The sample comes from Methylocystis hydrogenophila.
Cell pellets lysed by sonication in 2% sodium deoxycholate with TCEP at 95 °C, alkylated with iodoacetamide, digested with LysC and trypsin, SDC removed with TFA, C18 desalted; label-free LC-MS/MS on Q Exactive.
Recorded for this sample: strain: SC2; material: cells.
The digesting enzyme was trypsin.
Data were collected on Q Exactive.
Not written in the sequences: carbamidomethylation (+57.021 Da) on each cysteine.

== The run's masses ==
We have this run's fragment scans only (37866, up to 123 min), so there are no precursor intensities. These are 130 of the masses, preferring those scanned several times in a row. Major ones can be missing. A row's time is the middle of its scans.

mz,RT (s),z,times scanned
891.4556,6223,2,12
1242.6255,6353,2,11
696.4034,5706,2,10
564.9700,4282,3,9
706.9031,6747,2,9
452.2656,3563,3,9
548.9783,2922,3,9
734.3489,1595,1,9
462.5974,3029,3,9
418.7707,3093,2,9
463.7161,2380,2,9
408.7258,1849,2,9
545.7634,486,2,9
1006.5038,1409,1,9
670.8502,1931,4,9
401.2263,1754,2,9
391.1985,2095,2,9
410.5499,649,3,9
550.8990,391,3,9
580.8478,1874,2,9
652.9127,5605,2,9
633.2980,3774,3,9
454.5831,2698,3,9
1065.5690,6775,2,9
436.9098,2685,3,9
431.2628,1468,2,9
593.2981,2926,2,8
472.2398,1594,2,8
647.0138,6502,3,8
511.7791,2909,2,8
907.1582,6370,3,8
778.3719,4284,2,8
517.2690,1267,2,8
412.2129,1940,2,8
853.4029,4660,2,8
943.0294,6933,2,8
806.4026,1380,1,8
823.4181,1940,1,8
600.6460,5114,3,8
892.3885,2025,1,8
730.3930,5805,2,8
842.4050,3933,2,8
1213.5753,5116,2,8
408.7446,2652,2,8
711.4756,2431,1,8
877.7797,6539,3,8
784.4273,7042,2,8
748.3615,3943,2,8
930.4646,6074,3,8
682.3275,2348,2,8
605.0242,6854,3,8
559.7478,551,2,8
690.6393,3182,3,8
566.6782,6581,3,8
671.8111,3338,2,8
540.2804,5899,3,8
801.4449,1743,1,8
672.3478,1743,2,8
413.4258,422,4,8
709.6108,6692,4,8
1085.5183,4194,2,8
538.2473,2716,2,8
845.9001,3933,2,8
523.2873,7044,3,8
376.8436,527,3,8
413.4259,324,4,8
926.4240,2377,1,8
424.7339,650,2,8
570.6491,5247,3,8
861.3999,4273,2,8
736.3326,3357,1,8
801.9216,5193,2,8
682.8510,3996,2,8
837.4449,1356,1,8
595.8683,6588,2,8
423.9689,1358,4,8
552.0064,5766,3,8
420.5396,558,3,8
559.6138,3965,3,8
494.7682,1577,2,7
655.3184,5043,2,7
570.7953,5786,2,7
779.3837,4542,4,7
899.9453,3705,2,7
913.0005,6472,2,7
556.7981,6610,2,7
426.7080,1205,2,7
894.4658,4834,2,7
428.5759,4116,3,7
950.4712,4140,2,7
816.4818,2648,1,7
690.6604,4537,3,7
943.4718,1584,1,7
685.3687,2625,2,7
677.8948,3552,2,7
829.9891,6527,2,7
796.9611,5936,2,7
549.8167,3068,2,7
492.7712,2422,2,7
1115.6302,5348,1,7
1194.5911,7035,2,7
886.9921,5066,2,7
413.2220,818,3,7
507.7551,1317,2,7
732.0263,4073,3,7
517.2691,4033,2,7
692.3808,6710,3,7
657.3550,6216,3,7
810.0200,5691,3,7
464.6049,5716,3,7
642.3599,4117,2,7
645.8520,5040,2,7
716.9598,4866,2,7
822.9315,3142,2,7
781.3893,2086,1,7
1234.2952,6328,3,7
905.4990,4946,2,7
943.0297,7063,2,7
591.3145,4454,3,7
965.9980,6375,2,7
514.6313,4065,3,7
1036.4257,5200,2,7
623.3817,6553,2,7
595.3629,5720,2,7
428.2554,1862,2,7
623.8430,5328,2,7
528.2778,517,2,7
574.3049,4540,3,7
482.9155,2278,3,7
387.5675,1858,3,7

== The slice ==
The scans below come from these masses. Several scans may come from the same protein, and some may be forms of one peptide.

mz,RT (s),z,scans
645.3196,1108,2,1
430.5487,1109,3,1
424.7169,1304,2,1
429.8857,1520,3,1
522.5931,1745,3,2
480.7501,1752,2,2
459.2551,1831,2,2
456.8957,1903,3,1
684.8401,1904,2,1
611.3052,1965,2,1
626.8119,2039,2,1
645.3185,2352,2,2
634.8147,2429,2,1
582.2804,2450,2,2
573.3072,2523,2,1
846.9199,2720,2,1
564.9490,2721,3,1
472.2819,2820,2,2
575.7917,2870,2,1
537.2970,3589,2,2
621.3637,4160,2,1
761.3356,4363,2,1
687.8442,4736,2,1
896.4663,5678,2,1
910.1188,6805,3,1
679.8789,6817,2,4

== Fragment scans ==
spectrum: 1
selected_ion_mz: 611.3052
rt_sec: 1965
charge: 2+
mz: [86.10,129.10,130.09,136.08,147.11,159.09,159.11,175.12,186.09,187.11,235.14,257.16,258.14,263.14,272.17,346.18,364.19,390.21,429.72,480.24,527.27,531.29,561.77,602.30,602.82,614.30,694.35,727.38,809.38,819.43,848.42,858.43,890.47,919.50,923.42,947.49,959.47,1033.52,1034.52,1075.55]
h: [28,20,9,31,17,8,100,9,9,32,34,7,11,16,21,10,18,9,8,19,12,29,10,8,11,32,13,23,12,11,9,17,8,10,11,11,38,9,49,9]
Putative IDs:
  VYTMLSHASGR | confident
Ion assignments:
* 175.12 = y1
* 390.21 = y4
* 527.27 = y5
* 614.30 = y6
* 727.38 = y7
* 858.43 = y8
* 429.72 = y8++
* 959.47 = y9
* 480.24 = y9++
* 561.77 = y10++
* 263.14 = b2
* 364.19 = b3
* 346.18 = b3-H2O
* 235.14 = a2
* 602.30 = prec-H2O++
* 86.10 = Imm-L/I
* 136.08 = Imm-Y

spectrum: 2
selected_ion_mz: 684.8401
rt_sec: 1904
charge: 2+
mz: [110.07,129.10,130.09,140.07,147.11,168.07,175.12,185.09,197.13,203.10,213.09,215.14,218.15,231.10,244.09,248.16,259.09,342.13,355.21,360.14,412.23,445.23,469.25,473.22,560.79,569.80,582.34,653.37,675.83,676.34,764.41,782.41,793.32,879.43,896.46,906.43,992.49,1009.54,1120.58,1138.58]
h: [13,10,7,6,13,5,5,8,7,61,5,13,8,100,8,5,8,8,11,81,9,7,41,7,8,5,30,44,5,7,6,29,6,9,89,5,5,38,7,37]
Putative IDs:
  TEEINEALGGHAK | confident
Ion assignments:
* 147.11 = y1
* 218.15 = y2
* 355.21 = y3
* 412.23 = y4
* 469.25 = y5
* 582.34 = y6
* 653.37 = y7
* 782.41 = y8
* 896.46 = y9
* 1009.54 = y10
* 1138.58 = y11
* 569.80 = y11++
* 231.10 = b2
* 360.14 = b3
* 473.22 = b4
* 129.10 = y1-H2O
* 130.09 = y1-NH3
* 764.41 = y8-H2O
* 879.43 = y9-NH3
* 1120.58 = y11-H2O
* 560.79 = y11-H2O++
* 213.09 = b2-H2O
* 342.13 = b3-H2O
* 203.10 = a2
* 445.23 = a4
* 675.83 = prec-H2O++
* 244.09 = internal NE
* 259.09 = internal EE
* 110.07 = Imm-H
* 676.34 = prec-H2O++ M+1

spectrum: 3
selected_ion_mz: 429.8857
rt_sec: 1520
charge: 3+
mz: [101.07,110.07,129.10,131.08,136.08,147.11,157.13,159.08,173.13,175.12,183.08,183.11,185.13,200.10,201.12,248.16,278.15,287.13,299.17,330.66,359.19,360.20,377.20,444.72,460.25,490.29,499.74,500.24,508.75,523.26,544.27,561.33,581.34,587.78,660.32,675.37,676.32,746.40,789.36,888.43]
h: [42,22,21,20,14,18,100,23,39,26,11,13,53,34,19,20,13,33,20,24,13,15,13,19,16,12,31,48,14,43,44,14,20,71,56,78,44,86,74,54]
Putative IDs:
  LSAQVEHYNAR | confident
Ion assignments:
* 175.12 = y1
* 360.20 = y3
* 523.26 = y4
* 660.32 = y5
* 330.66 = y5++
* 789.36 = y6
* 888.43 = y7
* 444.72 = y7++
* 508.75 = y8++
* 544.27 = y9++
* 587.78 = y10++
* 201.12 = b2
* 499.74 = y8-H2O++
* 500.24 = y8-NH3++
* 183.11 = b2-H2O
* 173.13 = a2
* 131.08 = internal SA-CO
* 159.08 = internal SA
* 200.10 = internal AQ
* 287.13 = internal SAQ
* 299.17 = internal AQV
* 101.07 = Imm-Q
* 110.07 = Imm-H
* 136.08 = Imm-Y

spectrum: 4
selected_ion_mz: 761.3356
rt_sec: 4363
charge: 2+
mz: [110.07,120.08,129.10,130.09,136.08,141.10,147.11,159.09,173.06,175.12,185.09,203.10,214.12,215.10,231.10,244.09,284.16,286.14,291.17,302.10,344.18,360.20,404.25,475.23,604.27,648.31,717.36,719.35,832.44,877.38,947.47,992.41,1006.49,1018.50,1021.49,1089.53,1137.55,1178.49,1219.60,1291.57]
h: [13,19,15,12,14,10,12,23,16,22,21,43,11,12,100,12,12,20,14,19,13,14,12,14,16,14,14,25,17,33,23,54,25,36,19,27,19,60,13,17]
Putative IDs:
  GDEMAADLAAAEAMR | confident
Ion assignments:
* 175.12 = y1
* 648.31 = y6
* 719.35 = y7
* 832.44 = y8
* 947.47 = y9
* 1018.50 = y10
* 1089.53 = y11
* 173.06 = b2
* 302.10 = b3
* 214.12 = internal AAA

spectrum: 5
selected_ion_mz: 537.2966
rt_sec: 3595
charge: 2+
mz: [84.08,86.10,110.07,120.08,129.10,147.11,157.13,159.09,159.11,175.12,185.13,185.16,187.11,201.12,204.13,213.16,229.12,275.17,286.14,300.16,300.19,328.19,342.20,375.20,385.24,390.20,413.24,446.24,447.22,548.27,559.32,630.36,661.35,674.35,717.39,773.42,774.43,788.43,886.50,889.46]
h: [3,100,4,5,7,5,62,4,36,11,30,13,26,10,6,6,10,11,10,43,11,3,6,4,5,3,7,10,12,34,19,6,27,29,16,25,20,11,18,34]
Putative IDs:
  ALDLLTGDAGK | confident
Ion assignments:
* 147.11 = y1
* 204.13 = y2
* 275.17 = y3
* 390.20 = y4
* 447.22 = y5
* 548.27 = y6
* 661.35 = y7
* 774.43 = y8
* 889.46 = y9
* 185.13 = b2
* 300.16 = b3
* 413.24 = b4
* 129.10 = y1-H2O
* 187.11 = y2-NH3
* 157.13 = a2
* 385.24 = a4
* 201.12 = internal LD-CO
* 229.12 = internal LD
* 342.20 = internal LDL
* 84.08 = Imm-K-NH3
* 86.10 = Imm-L/I

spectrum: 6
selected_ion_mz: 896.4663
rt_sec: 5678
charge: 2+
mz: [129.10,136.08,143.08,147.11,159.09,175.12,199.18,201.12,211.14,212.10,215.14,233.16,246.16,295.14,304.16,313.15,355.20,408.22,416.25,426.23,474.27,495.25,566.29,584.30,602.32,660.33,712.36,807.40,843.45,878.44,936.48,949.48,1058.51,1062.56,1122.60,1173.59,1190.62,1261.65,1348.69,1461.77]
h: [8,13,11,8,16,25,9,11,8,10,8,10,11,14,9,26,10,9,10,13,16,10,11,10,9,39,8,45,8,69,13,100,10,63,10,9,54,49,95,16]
Putative IDs:
  AASTLSAQLAAFGEAVER | confident
Ion assignments:
* 175.12 = y1
* 304.16 = y2
* 474.27 = y4
* 660.33 = y6
* 807.40 = y7
* 878.44 = y8
* 949.48 = y9
* 1062.56 = y10
* 1190.62 = y11
* 1261.65 = y12
* 1348.69 = y13
* 1461.77 = y14
* 143.08 = b2
* 602.32 = b7
* 843.45 = b9
* 1173.59 = y11-NH3
* 212.10 = b3-H2O
* 313.15 = b4-H2O
* 426.23 = b5-H2O
* 584.30 = b7-H2O
* 712.36 = b8-H2O
* 201.12 = internal LS
* 215.14 = internal TL

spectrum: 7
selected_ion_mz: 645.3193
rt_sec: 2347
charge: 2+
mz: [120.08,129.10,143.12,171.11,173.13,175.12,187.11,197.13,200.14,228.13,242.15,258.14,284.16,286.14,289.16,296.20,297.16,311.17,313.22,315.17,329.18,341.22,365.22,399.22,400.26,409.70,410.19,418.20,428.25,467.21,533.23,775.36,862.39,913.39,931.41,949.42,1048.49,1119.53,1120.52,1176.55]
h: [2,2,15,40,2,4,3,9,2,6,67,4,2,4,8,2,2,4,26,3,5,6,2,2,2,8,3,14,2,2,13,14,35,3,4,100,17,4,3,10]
Putative IDs:
  LGAVSSEIDEGGR | confident
Ion assignments:
* 175.12 = y1
* 289.16 = y3
* 418.20 = y4
* 533.23 = y5
* 775.36 = y7
* 862.39 = y8
* 949.42 = y9
* 1048.49 = y10
* 1119.53 = y11
* 1176.55 = y12
* 171.11 = b2
* 242.15 = b3
* 341.22 = b4
* 428.25 = b5
* 931.41 = y9-H2O
* 143.12 = a2
* 313.22 = a4
* 400.26 = a5
* 187.11 = internal VS
* 228.13 = internal GAV
* 258.14 = internal AVS
* 315.17 = internal GAVS

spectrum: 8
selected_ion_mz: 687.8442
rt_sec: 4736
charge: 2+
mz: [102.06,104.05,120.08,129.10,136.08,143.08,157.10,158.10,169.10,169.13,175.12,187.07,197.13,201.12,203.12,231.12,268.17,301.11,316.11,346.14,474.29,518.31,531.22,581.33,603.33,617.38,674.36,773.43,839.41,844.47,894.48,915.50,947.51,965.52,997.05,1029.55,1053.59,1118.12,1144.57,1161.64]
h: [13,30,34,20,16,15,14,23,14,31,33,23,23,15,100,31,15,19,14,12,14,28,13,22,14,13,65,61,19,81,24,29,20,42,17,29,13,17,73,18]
Putative IDs:
  MVDNAAVAELWR | confident
Ion assignments:
* 175.12 = y1
* 474.29 = y3
* 603.33 = y4
* 674.36 = y5
* 773.43 = y6
* 844.47 = y7
* 915.50 = y8
* 1029.55 = y9
* 1144.57 = y10
* 231.12 = b2
* 346.14 = b3
* 531.22 = b5
* 203.12 = a2
* 143.08 = internal AA
* 301.11 = internal DNA
* 102.06 = Imm-E
* 104.05 = Imm-M

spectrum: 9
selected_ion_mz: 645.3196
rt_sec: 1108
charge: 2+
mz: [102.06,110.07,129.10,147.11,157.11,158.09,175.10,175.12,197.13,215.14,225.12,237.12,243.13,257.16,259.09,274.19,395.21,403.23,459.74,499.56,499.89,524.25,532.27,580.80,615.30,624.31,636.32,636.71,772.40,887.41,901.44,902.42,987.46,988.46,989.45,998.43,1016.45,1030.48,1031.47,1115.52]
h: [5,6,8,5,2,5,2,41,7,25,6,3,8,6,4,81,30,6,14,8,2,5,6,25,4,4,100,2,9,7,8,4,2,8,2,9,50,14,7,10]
Putative IDs:
  EIEETREEVR | possible
  ELEETREEVR | unlikely
Leucine and isoleucine cannot be told apart here.
Ion assignments (top candidate):
* 175.12 = y1
* 274.19 = y2
* 403.23 = y3
* 532.27 = y4
* 395.21 = y6++
* 459.74 = y7++
* 524.25 = y8++
* 580.80 = y9++
* 243.13 = b2
* 887.41 = b7
* 1016.45 = b8
* 1115.52 = b9
* 157.11 = y1-H2O
* 158.09 = y1-NH3
* 257.16 = y2-NH3
* 772.40 = y6-NH3
* 901.44 = y7-NH3
* 1030.48 = y8-NH3
* 225.12 = b2-H2O
* 998.43 = b8-H2O
* 102.06 = a1
* 215.14 = a2
* 988.46 = a8
* 636.32 = prec-H2O++
* 259.09 = internal EE

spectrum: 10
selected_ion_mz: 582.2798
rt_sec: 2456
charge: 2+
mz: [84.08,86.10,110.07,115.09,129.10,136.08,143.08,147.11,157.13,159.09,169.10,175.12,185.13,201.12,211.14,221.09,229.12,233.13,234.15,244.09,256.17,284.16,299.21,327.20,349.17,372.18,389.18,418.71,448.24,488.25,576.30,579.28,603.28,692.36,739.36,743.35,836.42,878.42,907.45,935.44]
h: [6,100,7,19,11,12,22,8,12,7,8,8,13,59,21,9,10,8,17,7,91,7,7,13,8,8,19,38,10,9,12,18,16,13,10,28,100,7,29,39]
Putative IDs:
  DLGGELSETSR | confident
Ion assignments:
* 175.12 = y1
* 579.28 = y5
* 692.36 = y6
* 878.42 = y8
* 935.44 = y9
* 229.12 = b2
* 201.12 = a2
* 244.09 = internal GGE
* 86.10 = Imm-L/I
Likely co-fragmented peptide: AALAPYQVDSK, charge 2, m/z 581.81; its peaks: b2 143.08, y1 147.11, y2 234.15, b3 256.17, b4 327.20, y3 349.17, y4 448.24, y5 576.30, y6 739.36, y7 836.42, y8 907.45

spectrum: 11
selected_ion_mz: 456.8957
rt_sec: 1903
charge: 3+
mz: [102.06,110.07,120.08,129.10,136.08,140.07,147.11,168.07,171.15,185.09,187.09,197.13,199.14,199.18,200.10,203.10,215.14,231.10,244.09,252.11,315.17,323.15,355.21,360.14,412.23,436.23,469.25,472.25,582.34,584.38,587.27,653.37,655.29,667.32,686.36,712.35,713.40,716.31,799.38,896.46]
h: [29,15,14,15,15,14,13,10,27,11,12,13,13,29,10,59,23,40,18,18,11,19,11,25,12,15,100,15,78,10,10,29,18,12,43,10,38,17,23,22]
Same neutral mass as scan 2, at another charge and at about the same time. Recurring here: scan 2's b3, y1, y3, y4, y5, y6, y7 and y9.
Putative IDs:
  TEEINEALGGHAK | confident
Ion assignments:
* 147.11 = y1
* 355.21 = y3
* 412.23 = y4
* 469.25 = y5
* 582.34 = y6
* 653.37 = y7
* 896.46 = y9
* 231.10 = b2
* 360.14 = b3
* 587.27 = b5
* 716.31 = b6
* 129.10 = y1-H2O
* 203.10 = a2
* 244.09 = internal NE
* 252.11 = internal GGH
* 323.15 = internal GGHA
* 102.06 = Imm-E
* 110.07 = Imm-H

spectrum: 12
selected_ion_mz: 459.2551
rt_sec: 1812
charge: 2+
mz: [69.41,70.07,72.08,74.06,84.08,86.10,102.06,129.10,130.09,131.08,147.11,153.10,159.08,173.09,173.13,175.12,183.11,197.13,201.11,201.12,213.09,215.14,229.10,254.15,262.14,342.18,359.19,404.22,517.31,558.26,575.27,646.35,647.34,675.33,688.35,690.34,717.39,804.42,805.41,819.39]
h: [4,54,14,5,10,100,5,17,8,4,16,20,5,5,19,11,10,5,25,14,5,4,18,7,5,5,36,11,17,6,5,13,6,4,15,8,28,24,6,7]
Putative IDs:
  LSAELTQR | confident
Ion assignments:
* 175.12 = y1
* 404.22 = y3
* 517.31 = y4
* 646.35 = y5
* 717.39 = y6
* 804.42 = y7
* 201.12 = b2
* 183.11 = b2-H2O
* 254.15 = b3-H2O
* 173.13 = a2
* 131.08 = internal SA-CO
* 159.08 = internal SA
* 197.13 = internal LT-H2O
* 215.14 = internal LT
* 74.06 = Imm-T
* 86.10 = Imm-L/I
* 102.06 = Imm-E

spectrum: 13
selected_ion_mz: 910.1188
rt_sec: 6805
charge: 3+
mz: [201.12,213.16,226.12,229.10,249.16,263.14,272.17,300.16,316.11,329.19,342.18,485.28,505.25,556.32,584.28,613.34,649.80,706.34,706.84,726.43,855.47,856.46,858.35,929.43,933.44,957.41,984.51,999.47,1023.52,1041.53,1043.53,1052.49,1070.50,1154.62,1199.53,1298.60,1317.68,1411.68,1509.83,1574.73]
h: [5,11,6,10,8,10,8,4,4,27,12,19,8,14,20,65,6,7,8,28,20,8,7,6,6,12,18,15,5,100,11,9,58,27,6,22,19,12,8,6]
Putative IDs:
  IVIGEGDEDAAPMLYIGEEIGAGVGPR | confident
Ion assignments:
* 272.17 = y2
* 329.19 = y3
* 485.28 = y5
* 556.32 = y6
* 613.34 = y7
* 726.43 = y8
* 855.47 = y9
* 984.51 = y10
* 1041.53 = y11
* 1154.62 = y12
* 1317.68 = y13
* 213.16 = b2
* 999.47 = b10
* 1070.50 = b11
* 1298.60 = b13
* 1411.68 = b14
* 1574.73 = b15
* 1023.52 = y11-H2O
* 1052.49 = b11-H2O
* 229.10 = internal PM
* 300.16 = internal IGE
* 316.11 = internal EDA
* 342.18 = internal PML
* 505.25 = internal PMLY

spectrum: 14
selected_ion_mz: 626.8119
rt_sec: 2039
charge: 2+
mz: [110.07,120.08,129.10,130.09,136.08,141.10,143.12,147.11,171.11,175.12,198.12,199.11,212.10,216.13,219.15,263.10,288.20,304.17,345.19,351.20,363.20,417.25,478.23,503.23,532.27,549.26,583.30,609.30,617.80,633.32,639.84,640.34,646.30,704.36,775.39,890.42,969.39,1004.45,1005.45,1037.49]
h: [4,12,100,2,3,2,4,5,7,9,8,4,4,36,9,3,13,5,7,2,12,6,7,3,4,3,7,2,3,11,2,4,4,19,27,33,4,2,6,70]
Putative IDs:
  SKFDAATDEIR | possible
  SKFDAATDELR | possible
Leucine and isoleucine cannot be told apart here.
Ion assignments (top candidate):
* 175.12 = y1
* 288.20 = y2
* 417.25 = y3
* 532.27 = y4
* 633.32 = y5
* 704.36 = y6
* 775.39 = y7
* 890.42 = y8
* 1037.49 = y9
* 583.30 = y10++
* 216.13 = b2
* 363.20 = b3
* 478.23 = b4
* 549.26 = b5
* 198.12 = b2-H2O
* 199.11 = b2-NH3
* 345.19 = b3-H2O
* 617.80 = prec-H2O++
* 263.10 = internal FD
* 120.08 = Imm-F

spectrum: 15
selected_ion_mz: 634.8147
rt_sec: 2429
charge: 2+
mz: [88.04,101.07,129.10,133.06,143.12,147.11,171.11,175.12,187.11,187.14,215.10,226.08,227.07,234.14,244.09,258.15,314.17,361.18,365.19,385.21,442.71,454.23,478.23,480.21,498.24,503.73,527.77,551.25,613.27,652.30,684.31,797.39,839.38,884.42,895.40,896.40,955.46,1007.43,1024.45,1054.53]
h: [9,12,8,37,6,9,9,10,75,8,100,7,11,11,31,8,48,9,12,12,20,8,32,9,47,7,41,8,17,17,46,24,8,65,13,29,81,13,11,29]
Putative IDs:
  DVVASLADHGER | confident
Ion assignments:
* 175.12 = y1
* 361.18 = y3
* 498.24 = y4
* 613.27 = y5
* 684.31 = y6
* 797.39 = y7
* 884.42 = y8
* 442.71 = y8++
* 955.46 = y9
* 478.23 = y9++
* 1054.53 = y10
* 527.77 = y10++
* 215.10 = b2
* 314.17 = b3
* 385.21 = b4
* 454.23 = b5-H2O
* 88.04 = a1
* 187.11 = a2
* 143.12 = internal VA-CO
* 171.11 = internal VA
* 258.15 = internal VAS
Likely co-fragmented peptide: DQQGWTADMSK, charge 2, m/z 633.77; its peaks: y1 147.11, y2 234.14, b2 244.09, y3 365.19, y4 480.21, y5 551.25, y6 652.30, y8 895.40

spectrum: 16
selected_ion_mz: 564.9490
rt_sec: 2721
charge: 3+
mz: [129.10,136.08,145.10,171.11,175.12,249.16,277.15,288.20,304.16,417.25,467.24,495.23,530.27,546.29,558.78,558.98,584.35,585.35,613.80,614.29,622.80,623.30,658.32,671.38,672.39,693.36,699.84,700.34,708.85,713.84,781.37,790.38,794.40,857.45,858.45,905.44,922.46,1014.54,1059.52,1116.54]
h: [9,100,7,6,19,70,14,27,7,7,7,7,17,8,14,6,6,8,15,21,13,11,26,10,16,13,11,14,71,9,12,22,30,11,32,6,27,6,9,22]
Putative IDs:
  LYTAQGHQTFEEIR | confident
Ion assignments:
* 175.12 = y1
* 288.20 = y2
* 417.25 = y3
* 546.29 = y4
* 693.36 = y5
* 794.40 = y6
* 922.46 = y7
* 1059.52 = y8
* 530.27 = y8++
* 1116.54 = y9
* 558.78 = y9++
* 622.80 = y10++
* 658.32 = y11++
* 708.85 = y12++
* 790.38 = y13++
* 277.15 = b2
* 905.44 = y7-NH3
* 613.80 = y10-H2O++
* 614.29 = y10-NH3++
* 699.84 = y12-H2O++
* 700.34 = y12-NH3++
* 781.37 = y13-H2O++
* 249.16 = a2
* 136.08 = Imm-Y

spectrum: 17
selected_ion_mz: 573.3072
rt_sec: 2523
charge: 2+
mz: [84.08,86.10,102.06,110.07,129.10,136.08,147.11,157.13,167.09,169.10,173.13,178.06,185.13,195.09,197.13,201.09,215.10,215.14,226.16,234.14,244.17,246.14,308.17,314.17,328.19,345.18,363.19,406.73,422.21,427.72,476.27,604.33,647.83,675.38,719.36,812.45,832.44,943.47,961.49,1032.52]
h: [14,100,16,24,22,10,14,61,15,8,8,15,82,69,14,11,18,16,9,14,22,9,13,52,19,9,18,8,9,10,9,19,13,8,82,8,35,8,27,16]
Putative IDs:
  LAEIDGAIESK | confident
Ion assignments:
* 147.11 = y1
* 234.14 = y2
* 363.19 = y3
* 476.27 = y4
* 604.33 = y6
* 719.36 = y7
* 832.44 = y8
* 961.49 = y9
* 1032.52 = y10
* 185.13 = b2
* 314.17 = b3
* 129.10 = y1-H2O
* 345.18 = y3-H2O
* 943.47 = y9-H2O
* 157.13 = a2
* 201.09 = internal AE
* 84.08 = Imm-K-NH3
* 86.10 = Imm-L/I
* 102.06 = Imm-E

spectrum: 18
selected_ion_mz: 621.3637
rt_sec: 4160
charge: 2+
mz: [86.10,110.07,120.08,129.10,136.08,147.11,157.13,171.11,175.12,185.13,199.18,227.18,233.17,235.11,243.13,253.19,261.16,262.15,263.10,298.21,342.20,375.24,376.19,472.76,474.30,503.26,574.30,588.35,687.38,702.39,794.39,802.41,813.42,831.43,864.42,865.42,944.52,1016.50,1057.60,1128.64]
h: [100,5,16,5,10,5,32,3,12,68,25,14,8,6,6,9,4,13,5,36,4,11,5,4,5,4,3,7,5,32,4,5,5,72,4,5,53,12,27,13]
Putative IDs:
  IALLENNVISR | confident
Ion assignments:
* 175.12 = y1
* 262.15 = y2
* 375.24 = y3
* 474.30 = y4
* 588.35 = y5
* 702.39 = y6
* 831.43 = y7
* 944.52 = y8
* 472.76 = y8++
* 1057.60 = y9
* 1128.64 = y10
* 185.13 = b2
* 298.21 = b3
* 813.42 = y7-H2O
* 157.13 = a2
* 199.18 = internal LL-CO
* 227.18 = internal LL
* 243.13 = internal LE
* 86.10 = Imm-L/I

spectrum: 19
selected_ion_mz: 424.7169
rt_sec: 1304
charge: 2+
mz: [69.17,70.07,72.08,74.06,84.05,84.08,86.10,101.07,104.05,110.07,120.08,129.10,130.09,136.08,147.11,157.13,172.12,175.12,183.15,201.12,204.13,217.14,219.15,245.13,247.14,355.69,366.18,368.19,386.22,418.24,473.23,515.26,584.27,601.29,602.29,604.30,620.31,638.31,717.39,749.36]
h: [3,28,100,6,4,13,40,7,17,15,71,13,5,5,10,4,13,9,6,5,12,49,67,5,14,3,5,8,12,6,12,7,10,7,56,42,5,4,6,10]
Putative IDs:
  VFSEGGPR | probable
Ion assignments:
* 175.12 = y1
* 386.22 = y4
* 515.26 = y5
* 602.29 = y6
* 749.36 = y7
* 247.14 = b2
* 366.18 = y7-H2O++
* 219.15 = a2
* 70.07 = Imm-P
* 72.08 = Imm-V
* 84.05 = Imm-E-H2O
* 120.08 = Imm-F

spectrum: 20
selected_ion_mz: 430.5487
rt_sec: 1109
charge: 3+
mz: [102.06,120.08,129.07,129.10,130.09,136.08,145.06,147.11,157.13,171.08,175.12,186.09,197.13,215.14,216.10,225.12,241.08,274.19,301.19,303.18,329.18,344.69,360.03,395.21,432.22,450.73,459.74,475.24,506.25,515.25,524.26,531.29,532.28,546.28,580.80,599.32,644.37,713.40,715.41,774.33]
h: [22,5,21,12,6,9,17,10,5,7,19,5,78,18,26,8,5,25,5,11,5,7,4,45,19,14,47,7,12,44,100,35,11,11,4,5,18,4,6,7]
Putative IDs:
  EIEETREEVR | possible
  ELEETREEVR | unlikely
Leucine and isoleucine cannot be told apart here.
Ion assignments (top candidate):
* 175.12 = y1
* 274.19 = y2
* 344.69 = y5++
* 395.21 = y6++
* 459.74 = y7++
* 524.26 = y8++
* 580.80 = y9++
* 450.73 = y7-H2O++
* 225.12 = b2-H2O
* 102.06 = a1
* 215.14 = a2

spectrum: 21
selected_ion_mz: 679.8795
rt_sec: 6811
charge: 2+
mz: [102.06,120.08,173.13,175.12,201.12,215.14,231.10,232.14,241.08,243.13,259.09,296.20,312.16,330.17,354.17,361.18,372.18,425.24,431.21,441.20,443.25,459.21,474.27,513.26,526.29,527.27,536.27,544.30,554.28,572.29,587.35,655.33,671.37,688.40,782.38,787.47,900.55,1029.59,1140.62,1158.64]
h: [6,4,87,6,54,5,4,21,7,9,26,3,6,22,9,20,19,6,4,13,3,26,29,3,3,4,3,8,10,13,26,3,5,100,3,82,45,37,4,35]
Putative IDs: unknown

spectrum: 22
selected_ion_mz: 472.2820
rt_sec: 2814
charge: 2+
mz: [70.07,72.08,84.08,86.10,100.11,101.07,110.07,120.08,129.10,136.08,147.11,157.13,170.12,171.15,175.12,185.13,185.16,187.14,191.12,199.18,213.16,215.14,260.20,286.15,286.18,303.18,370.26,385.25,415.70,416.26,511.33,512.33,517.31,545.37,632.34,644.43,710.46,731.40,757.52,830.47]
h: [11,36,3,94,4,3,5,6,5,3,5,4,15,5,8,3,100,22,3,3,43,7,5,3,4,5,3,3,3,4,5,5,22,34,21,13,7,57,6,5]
Putative IDs:
  LVVDTIGAR | confident
Ion assignments:
* 175.12 = y1
* 303.18 = y3
* 416.26 = y4
* 517.31 = y5
* 632.34 = y6
* 731.40 = y7
* 830.47 = y8
* 213.16 = b2
* 286.15 = y3-NH3
* 185.16 = a2
* 187.14 = internal TI-CO
* 215.14 = internal TI
* 72.08 = Imm-V
* 86.10 = Imm-L/I

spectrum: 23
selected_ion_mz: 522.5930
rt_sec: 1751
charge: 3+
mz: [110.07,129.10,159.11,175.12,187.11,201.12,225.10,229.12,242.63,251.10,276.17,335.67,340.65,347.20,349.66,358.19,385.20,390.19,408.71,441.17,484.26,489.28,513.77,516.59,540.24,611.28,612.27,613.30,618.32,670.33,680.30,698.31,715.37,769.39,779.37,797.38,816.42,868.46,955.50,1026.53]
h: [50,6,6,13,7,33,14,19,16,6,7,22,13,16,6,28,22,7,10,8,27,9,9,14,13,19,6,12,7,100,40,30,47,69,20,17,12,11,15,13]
Putative IDs:
  HSESVASVVGEHATR | confident
Ion assignments:
* 175.12 = y1
* 276.17 = y2
* 347.20 = y3
* 484.26 = y4
* 242.63 = y4++
* 613.30 = y5
* 670.33 = y6
* 335.67 = y6++
* 769.39 = y7
* 385.20 = y7++
* 868.46 = y8
* 955.50 = y9
* 1026.53 = y10
* 513.77 = y10++
* 225.10 = b2
* 441.17 = b4
* 540.24 = b5
* 611.28 = b6
* 698.31 = b7
* 349.66 = b7++
* 797.38 = b8
* 680.30 = b7-H2O
* 340.65 = b7-H2O++
* 779.37 = b8-H2O
* 390.19 = b8-H2O++
* 516.59 = prec-H2O+++
* 159.11 = internal SV-CO
* 187.11 = internal SV
* 110.07 = Imm-H

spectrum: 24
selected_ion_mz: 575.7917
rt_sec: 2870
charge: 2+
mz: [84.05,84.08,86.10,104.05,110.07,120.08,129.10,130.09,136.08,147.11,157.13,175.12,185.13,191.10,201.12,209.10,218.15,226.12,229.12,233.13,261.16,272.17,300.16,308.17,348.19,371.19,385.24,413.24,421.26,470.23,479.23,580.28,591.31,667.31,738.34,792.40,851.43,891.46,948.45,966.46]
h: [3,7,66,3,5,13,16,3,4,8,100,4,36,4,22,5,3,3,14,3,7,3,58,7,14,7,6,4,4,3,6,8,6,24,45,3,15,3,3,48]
Putative IDs:
  AIDIASTMSNK | confident
Ion assignments:
* 147.11 = y1
* 261.16 = y2
* 348.19 = y3
* 479.23 = y4
* 580.28 = y5
* 667.31 = y6
* 738.34 = y7
* 851.43 = y8
* 966.46 = y9
* 185.13 = b2
* 300.16 = b3
* 413.24 = b4
* 129.10 = y1-H2O
* 130.09 = y1-NH3
* 948.45 = y9-H2O
* 157.13 = a2
* 385.24 = a4
* 201.12 = internal ID-CO
* 229.12 = internal ID
* 84.08 = Imm-K-NH3
* 86.10 = Imm-L/I
* 104.05 = Imm-M

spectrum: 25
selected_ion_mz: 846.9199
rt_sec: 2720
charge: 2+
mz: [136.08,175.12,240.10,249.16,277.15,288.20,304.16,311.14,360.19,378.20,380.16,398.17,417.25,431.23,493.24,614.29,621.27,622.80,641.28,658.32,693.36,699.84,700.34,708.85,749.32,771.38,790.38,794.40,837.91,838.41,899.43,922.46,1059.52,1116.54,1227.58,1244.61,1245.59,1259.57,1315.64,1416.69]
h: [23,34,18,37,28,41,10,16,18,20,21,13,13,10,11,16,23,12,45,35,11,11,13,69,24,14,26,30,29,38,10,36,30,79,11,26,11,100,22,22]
The same neutral mass as scan 16, at another charge and at about the same time. Shared peaks include scan 16's y6, y7, y8, y9, y10++, y11++, y12++ and y13++.
Putative IDs:
  LYTAQGHQTFEEIR | confident
Ion assignments:
* 175.12 = y1
* 288.20 = y2
* 417.25 = y3
* 693.36 = y5
* 794.40 = y6
* 922.46 = y7
* 1059.52 = y8
* 1116.54 = y9
* 1244.61 = y10
* 622.80 = y10++
* 1315.64 = y11
* 658.32 = y11++
* 1416.69 = y12
* 708.85 = y12++
* 790.38 = y13++
* 277.15 = b2
* 378.20 = b3
* 771.38 = b7
* 899.43 = b8
* 1227.58 = y10-NH3
* 614.29 = y10-NH3++
* 699.84 = y12-H2O++
* 700.34 = y12-NH3++
* 360.19 = b3-H2O
* 431.23 = b4-H2O
* 1259.57 = b11-NH3
* 249.16 = a2
* 837.91 = prec-H2O++
* 838.41 = prec-NH3++
* 136.08 = Imm-Y

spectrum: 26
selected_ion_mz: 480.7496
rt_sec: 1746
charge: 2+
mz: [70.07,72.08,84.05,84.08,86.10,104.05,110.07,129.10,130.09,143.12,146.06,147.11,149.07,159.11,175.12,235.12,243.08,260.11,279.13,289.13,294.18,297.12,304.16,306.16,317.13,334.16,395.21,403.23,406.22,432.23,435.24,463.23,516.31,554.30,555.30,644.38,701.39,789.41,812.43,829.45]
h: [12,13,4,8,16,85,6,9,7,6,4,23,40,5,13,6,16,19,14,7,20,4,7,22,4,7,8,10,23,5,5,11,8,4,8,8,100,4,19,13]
Putative IDs:
  MQGGALVER | confident
Ion assignments:
* 175.12 = y1
* 304.16 = y2
* 403.23 = y3
* 516.31 = y4
* 294.18 = y5++
* 644.38 = y6
* 701.39 = y7
* 829.45 = y8
* 260.11 = b2
* 317.13 = b3
* 812.43 = y8-NH3
* 406.22 = y8-H2O++
* 243.08 = b2-NH3
* 289.13 = a3
* 72.08 = Imm-V
* 84.05 = Imm-E-H2O
* 86.10 = Imm-L/I
* 104.05 = Imm-M

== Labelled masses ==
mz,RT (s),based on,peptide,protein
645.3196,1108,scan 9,EIEETREEVR (I or L uncertain),Apolipoprotein acyltransferase (A0ABX6EM46)
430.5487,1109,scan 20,EIEETREEVR (I or L uncertain),Apolipoprotein acyltransferase (A0ABX6EM46)
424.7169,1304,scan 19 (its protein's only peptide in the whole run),VFSEGGPR,ribD (rests on one peptide)
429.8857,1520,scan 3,LSAQVEHYNAR,Apolipoprotein acyltransferase (A0ABX6EM46)
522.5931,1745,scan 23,HSESVASVVGEHATR,Apolipoprotein acyltransferase (A0ABX6EM46)
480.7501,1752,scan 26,MQGGALVER,Apolipoprotein acyltransferase (A0ABX6EM46)
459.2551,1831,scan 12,LSAELTQR,Apolipoprotein acyltransferase (A0ABX6EM46)
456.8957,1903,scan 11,TEEINEALGGHAK,Apolipoprotein acyltransferase (A0ABX6EM46)
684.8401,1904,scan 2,TEEINEALGGHAK,Apolipoprotein acyltransferase (A0ABX6EM46)
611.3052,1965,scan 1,VYTMLSHASGR,Apolipoprotein acyltransferase (A0ABX6EM46)
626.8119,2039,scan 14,SKFDAATDEIR (I or L uncertain),Apolipoprotein acyltransferase (A0ABX6EM46)
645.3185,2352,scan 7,LGAVSSEIDEGGR,Apolipoprotein acyltransferase (A0ABX6EM46)
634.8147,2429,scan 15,DVVASLADHGER,Apolipoprotein acyltransferase (A0ABX6EM46)
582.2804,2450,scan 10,DLGGELSETSR,Apolipoprotein acyltransferase (A0ABX6EM46)
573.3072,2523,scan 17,LAEIDGAIESK,Apolipoprotein acyltransferase (A0ABX6EM46)
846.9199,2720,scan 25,LYTAQGHQTFEEIR,Apolipoprotein acyltransferase (A0ABX6EM46)
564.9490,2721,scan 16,LYTAQGHQTFEEIR,Apolipoprotein acyltransferase (A0ABX6EM46)
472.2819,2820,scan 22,LVVDTIGAR,Apolipoprotein acyltransferase (A0ABX6EM46)
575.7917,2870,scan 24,AIDIASTMSNK,Apolipoprotein acyltransferase (A0ABX6EM46)
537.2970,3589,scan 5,ALDLLTGDAGK,Apolipoprotein acyltransferase (A0ABX6EM46)
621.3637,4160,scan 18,IALLENNVISR,Apolipoprotein acyltransferase (A0ABX6EM46)
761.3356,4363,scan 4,GDEMAADLAAAEAMR,glpX
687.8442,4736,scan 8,MVDNAAVAELWR,Apolipoprotein acyltransferase (A0ABX6EM46)
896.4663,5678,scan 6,AASTLSAQLAAFGEAVER,Apolipoprotein acyltransferase (A0ABX6EM46)
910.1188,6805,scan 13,IVIGEGDEDAAPMLYIGEEIGAGVGPR,glpX
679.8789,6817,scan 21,unlabelled,-

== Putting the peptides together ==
- Scans 1, 2, 3, 5, 6, 7, 8, 9, 10, 11, 12, 14, 15, 16, 17, 18, 20, 22, 23, 24, 25 and 26: 19 peptides of Apolipoprotein acyltransferase (F7D13_14795, A0ABX6EM46, Methylocystis rosea). These scans cover residues 861-878, 1000-1014, 1120-1131, 1165-1172, 1226-1245, 1261-1271, 1283-1293, 1382-1394, 1404-1436, 1706-1716, 1764-1774, 1783-1792, 1918-1929, 1944-1957 and 1994-2015 of its 2017 residues.
- Scans 4 and 13: 2 peptides of Fructose-1,6-bisphosphatase (glpX, A0ABX6ED38, Methylocystis rosea). These scans cover residues 38-52 and 64-90 of its 329 residues.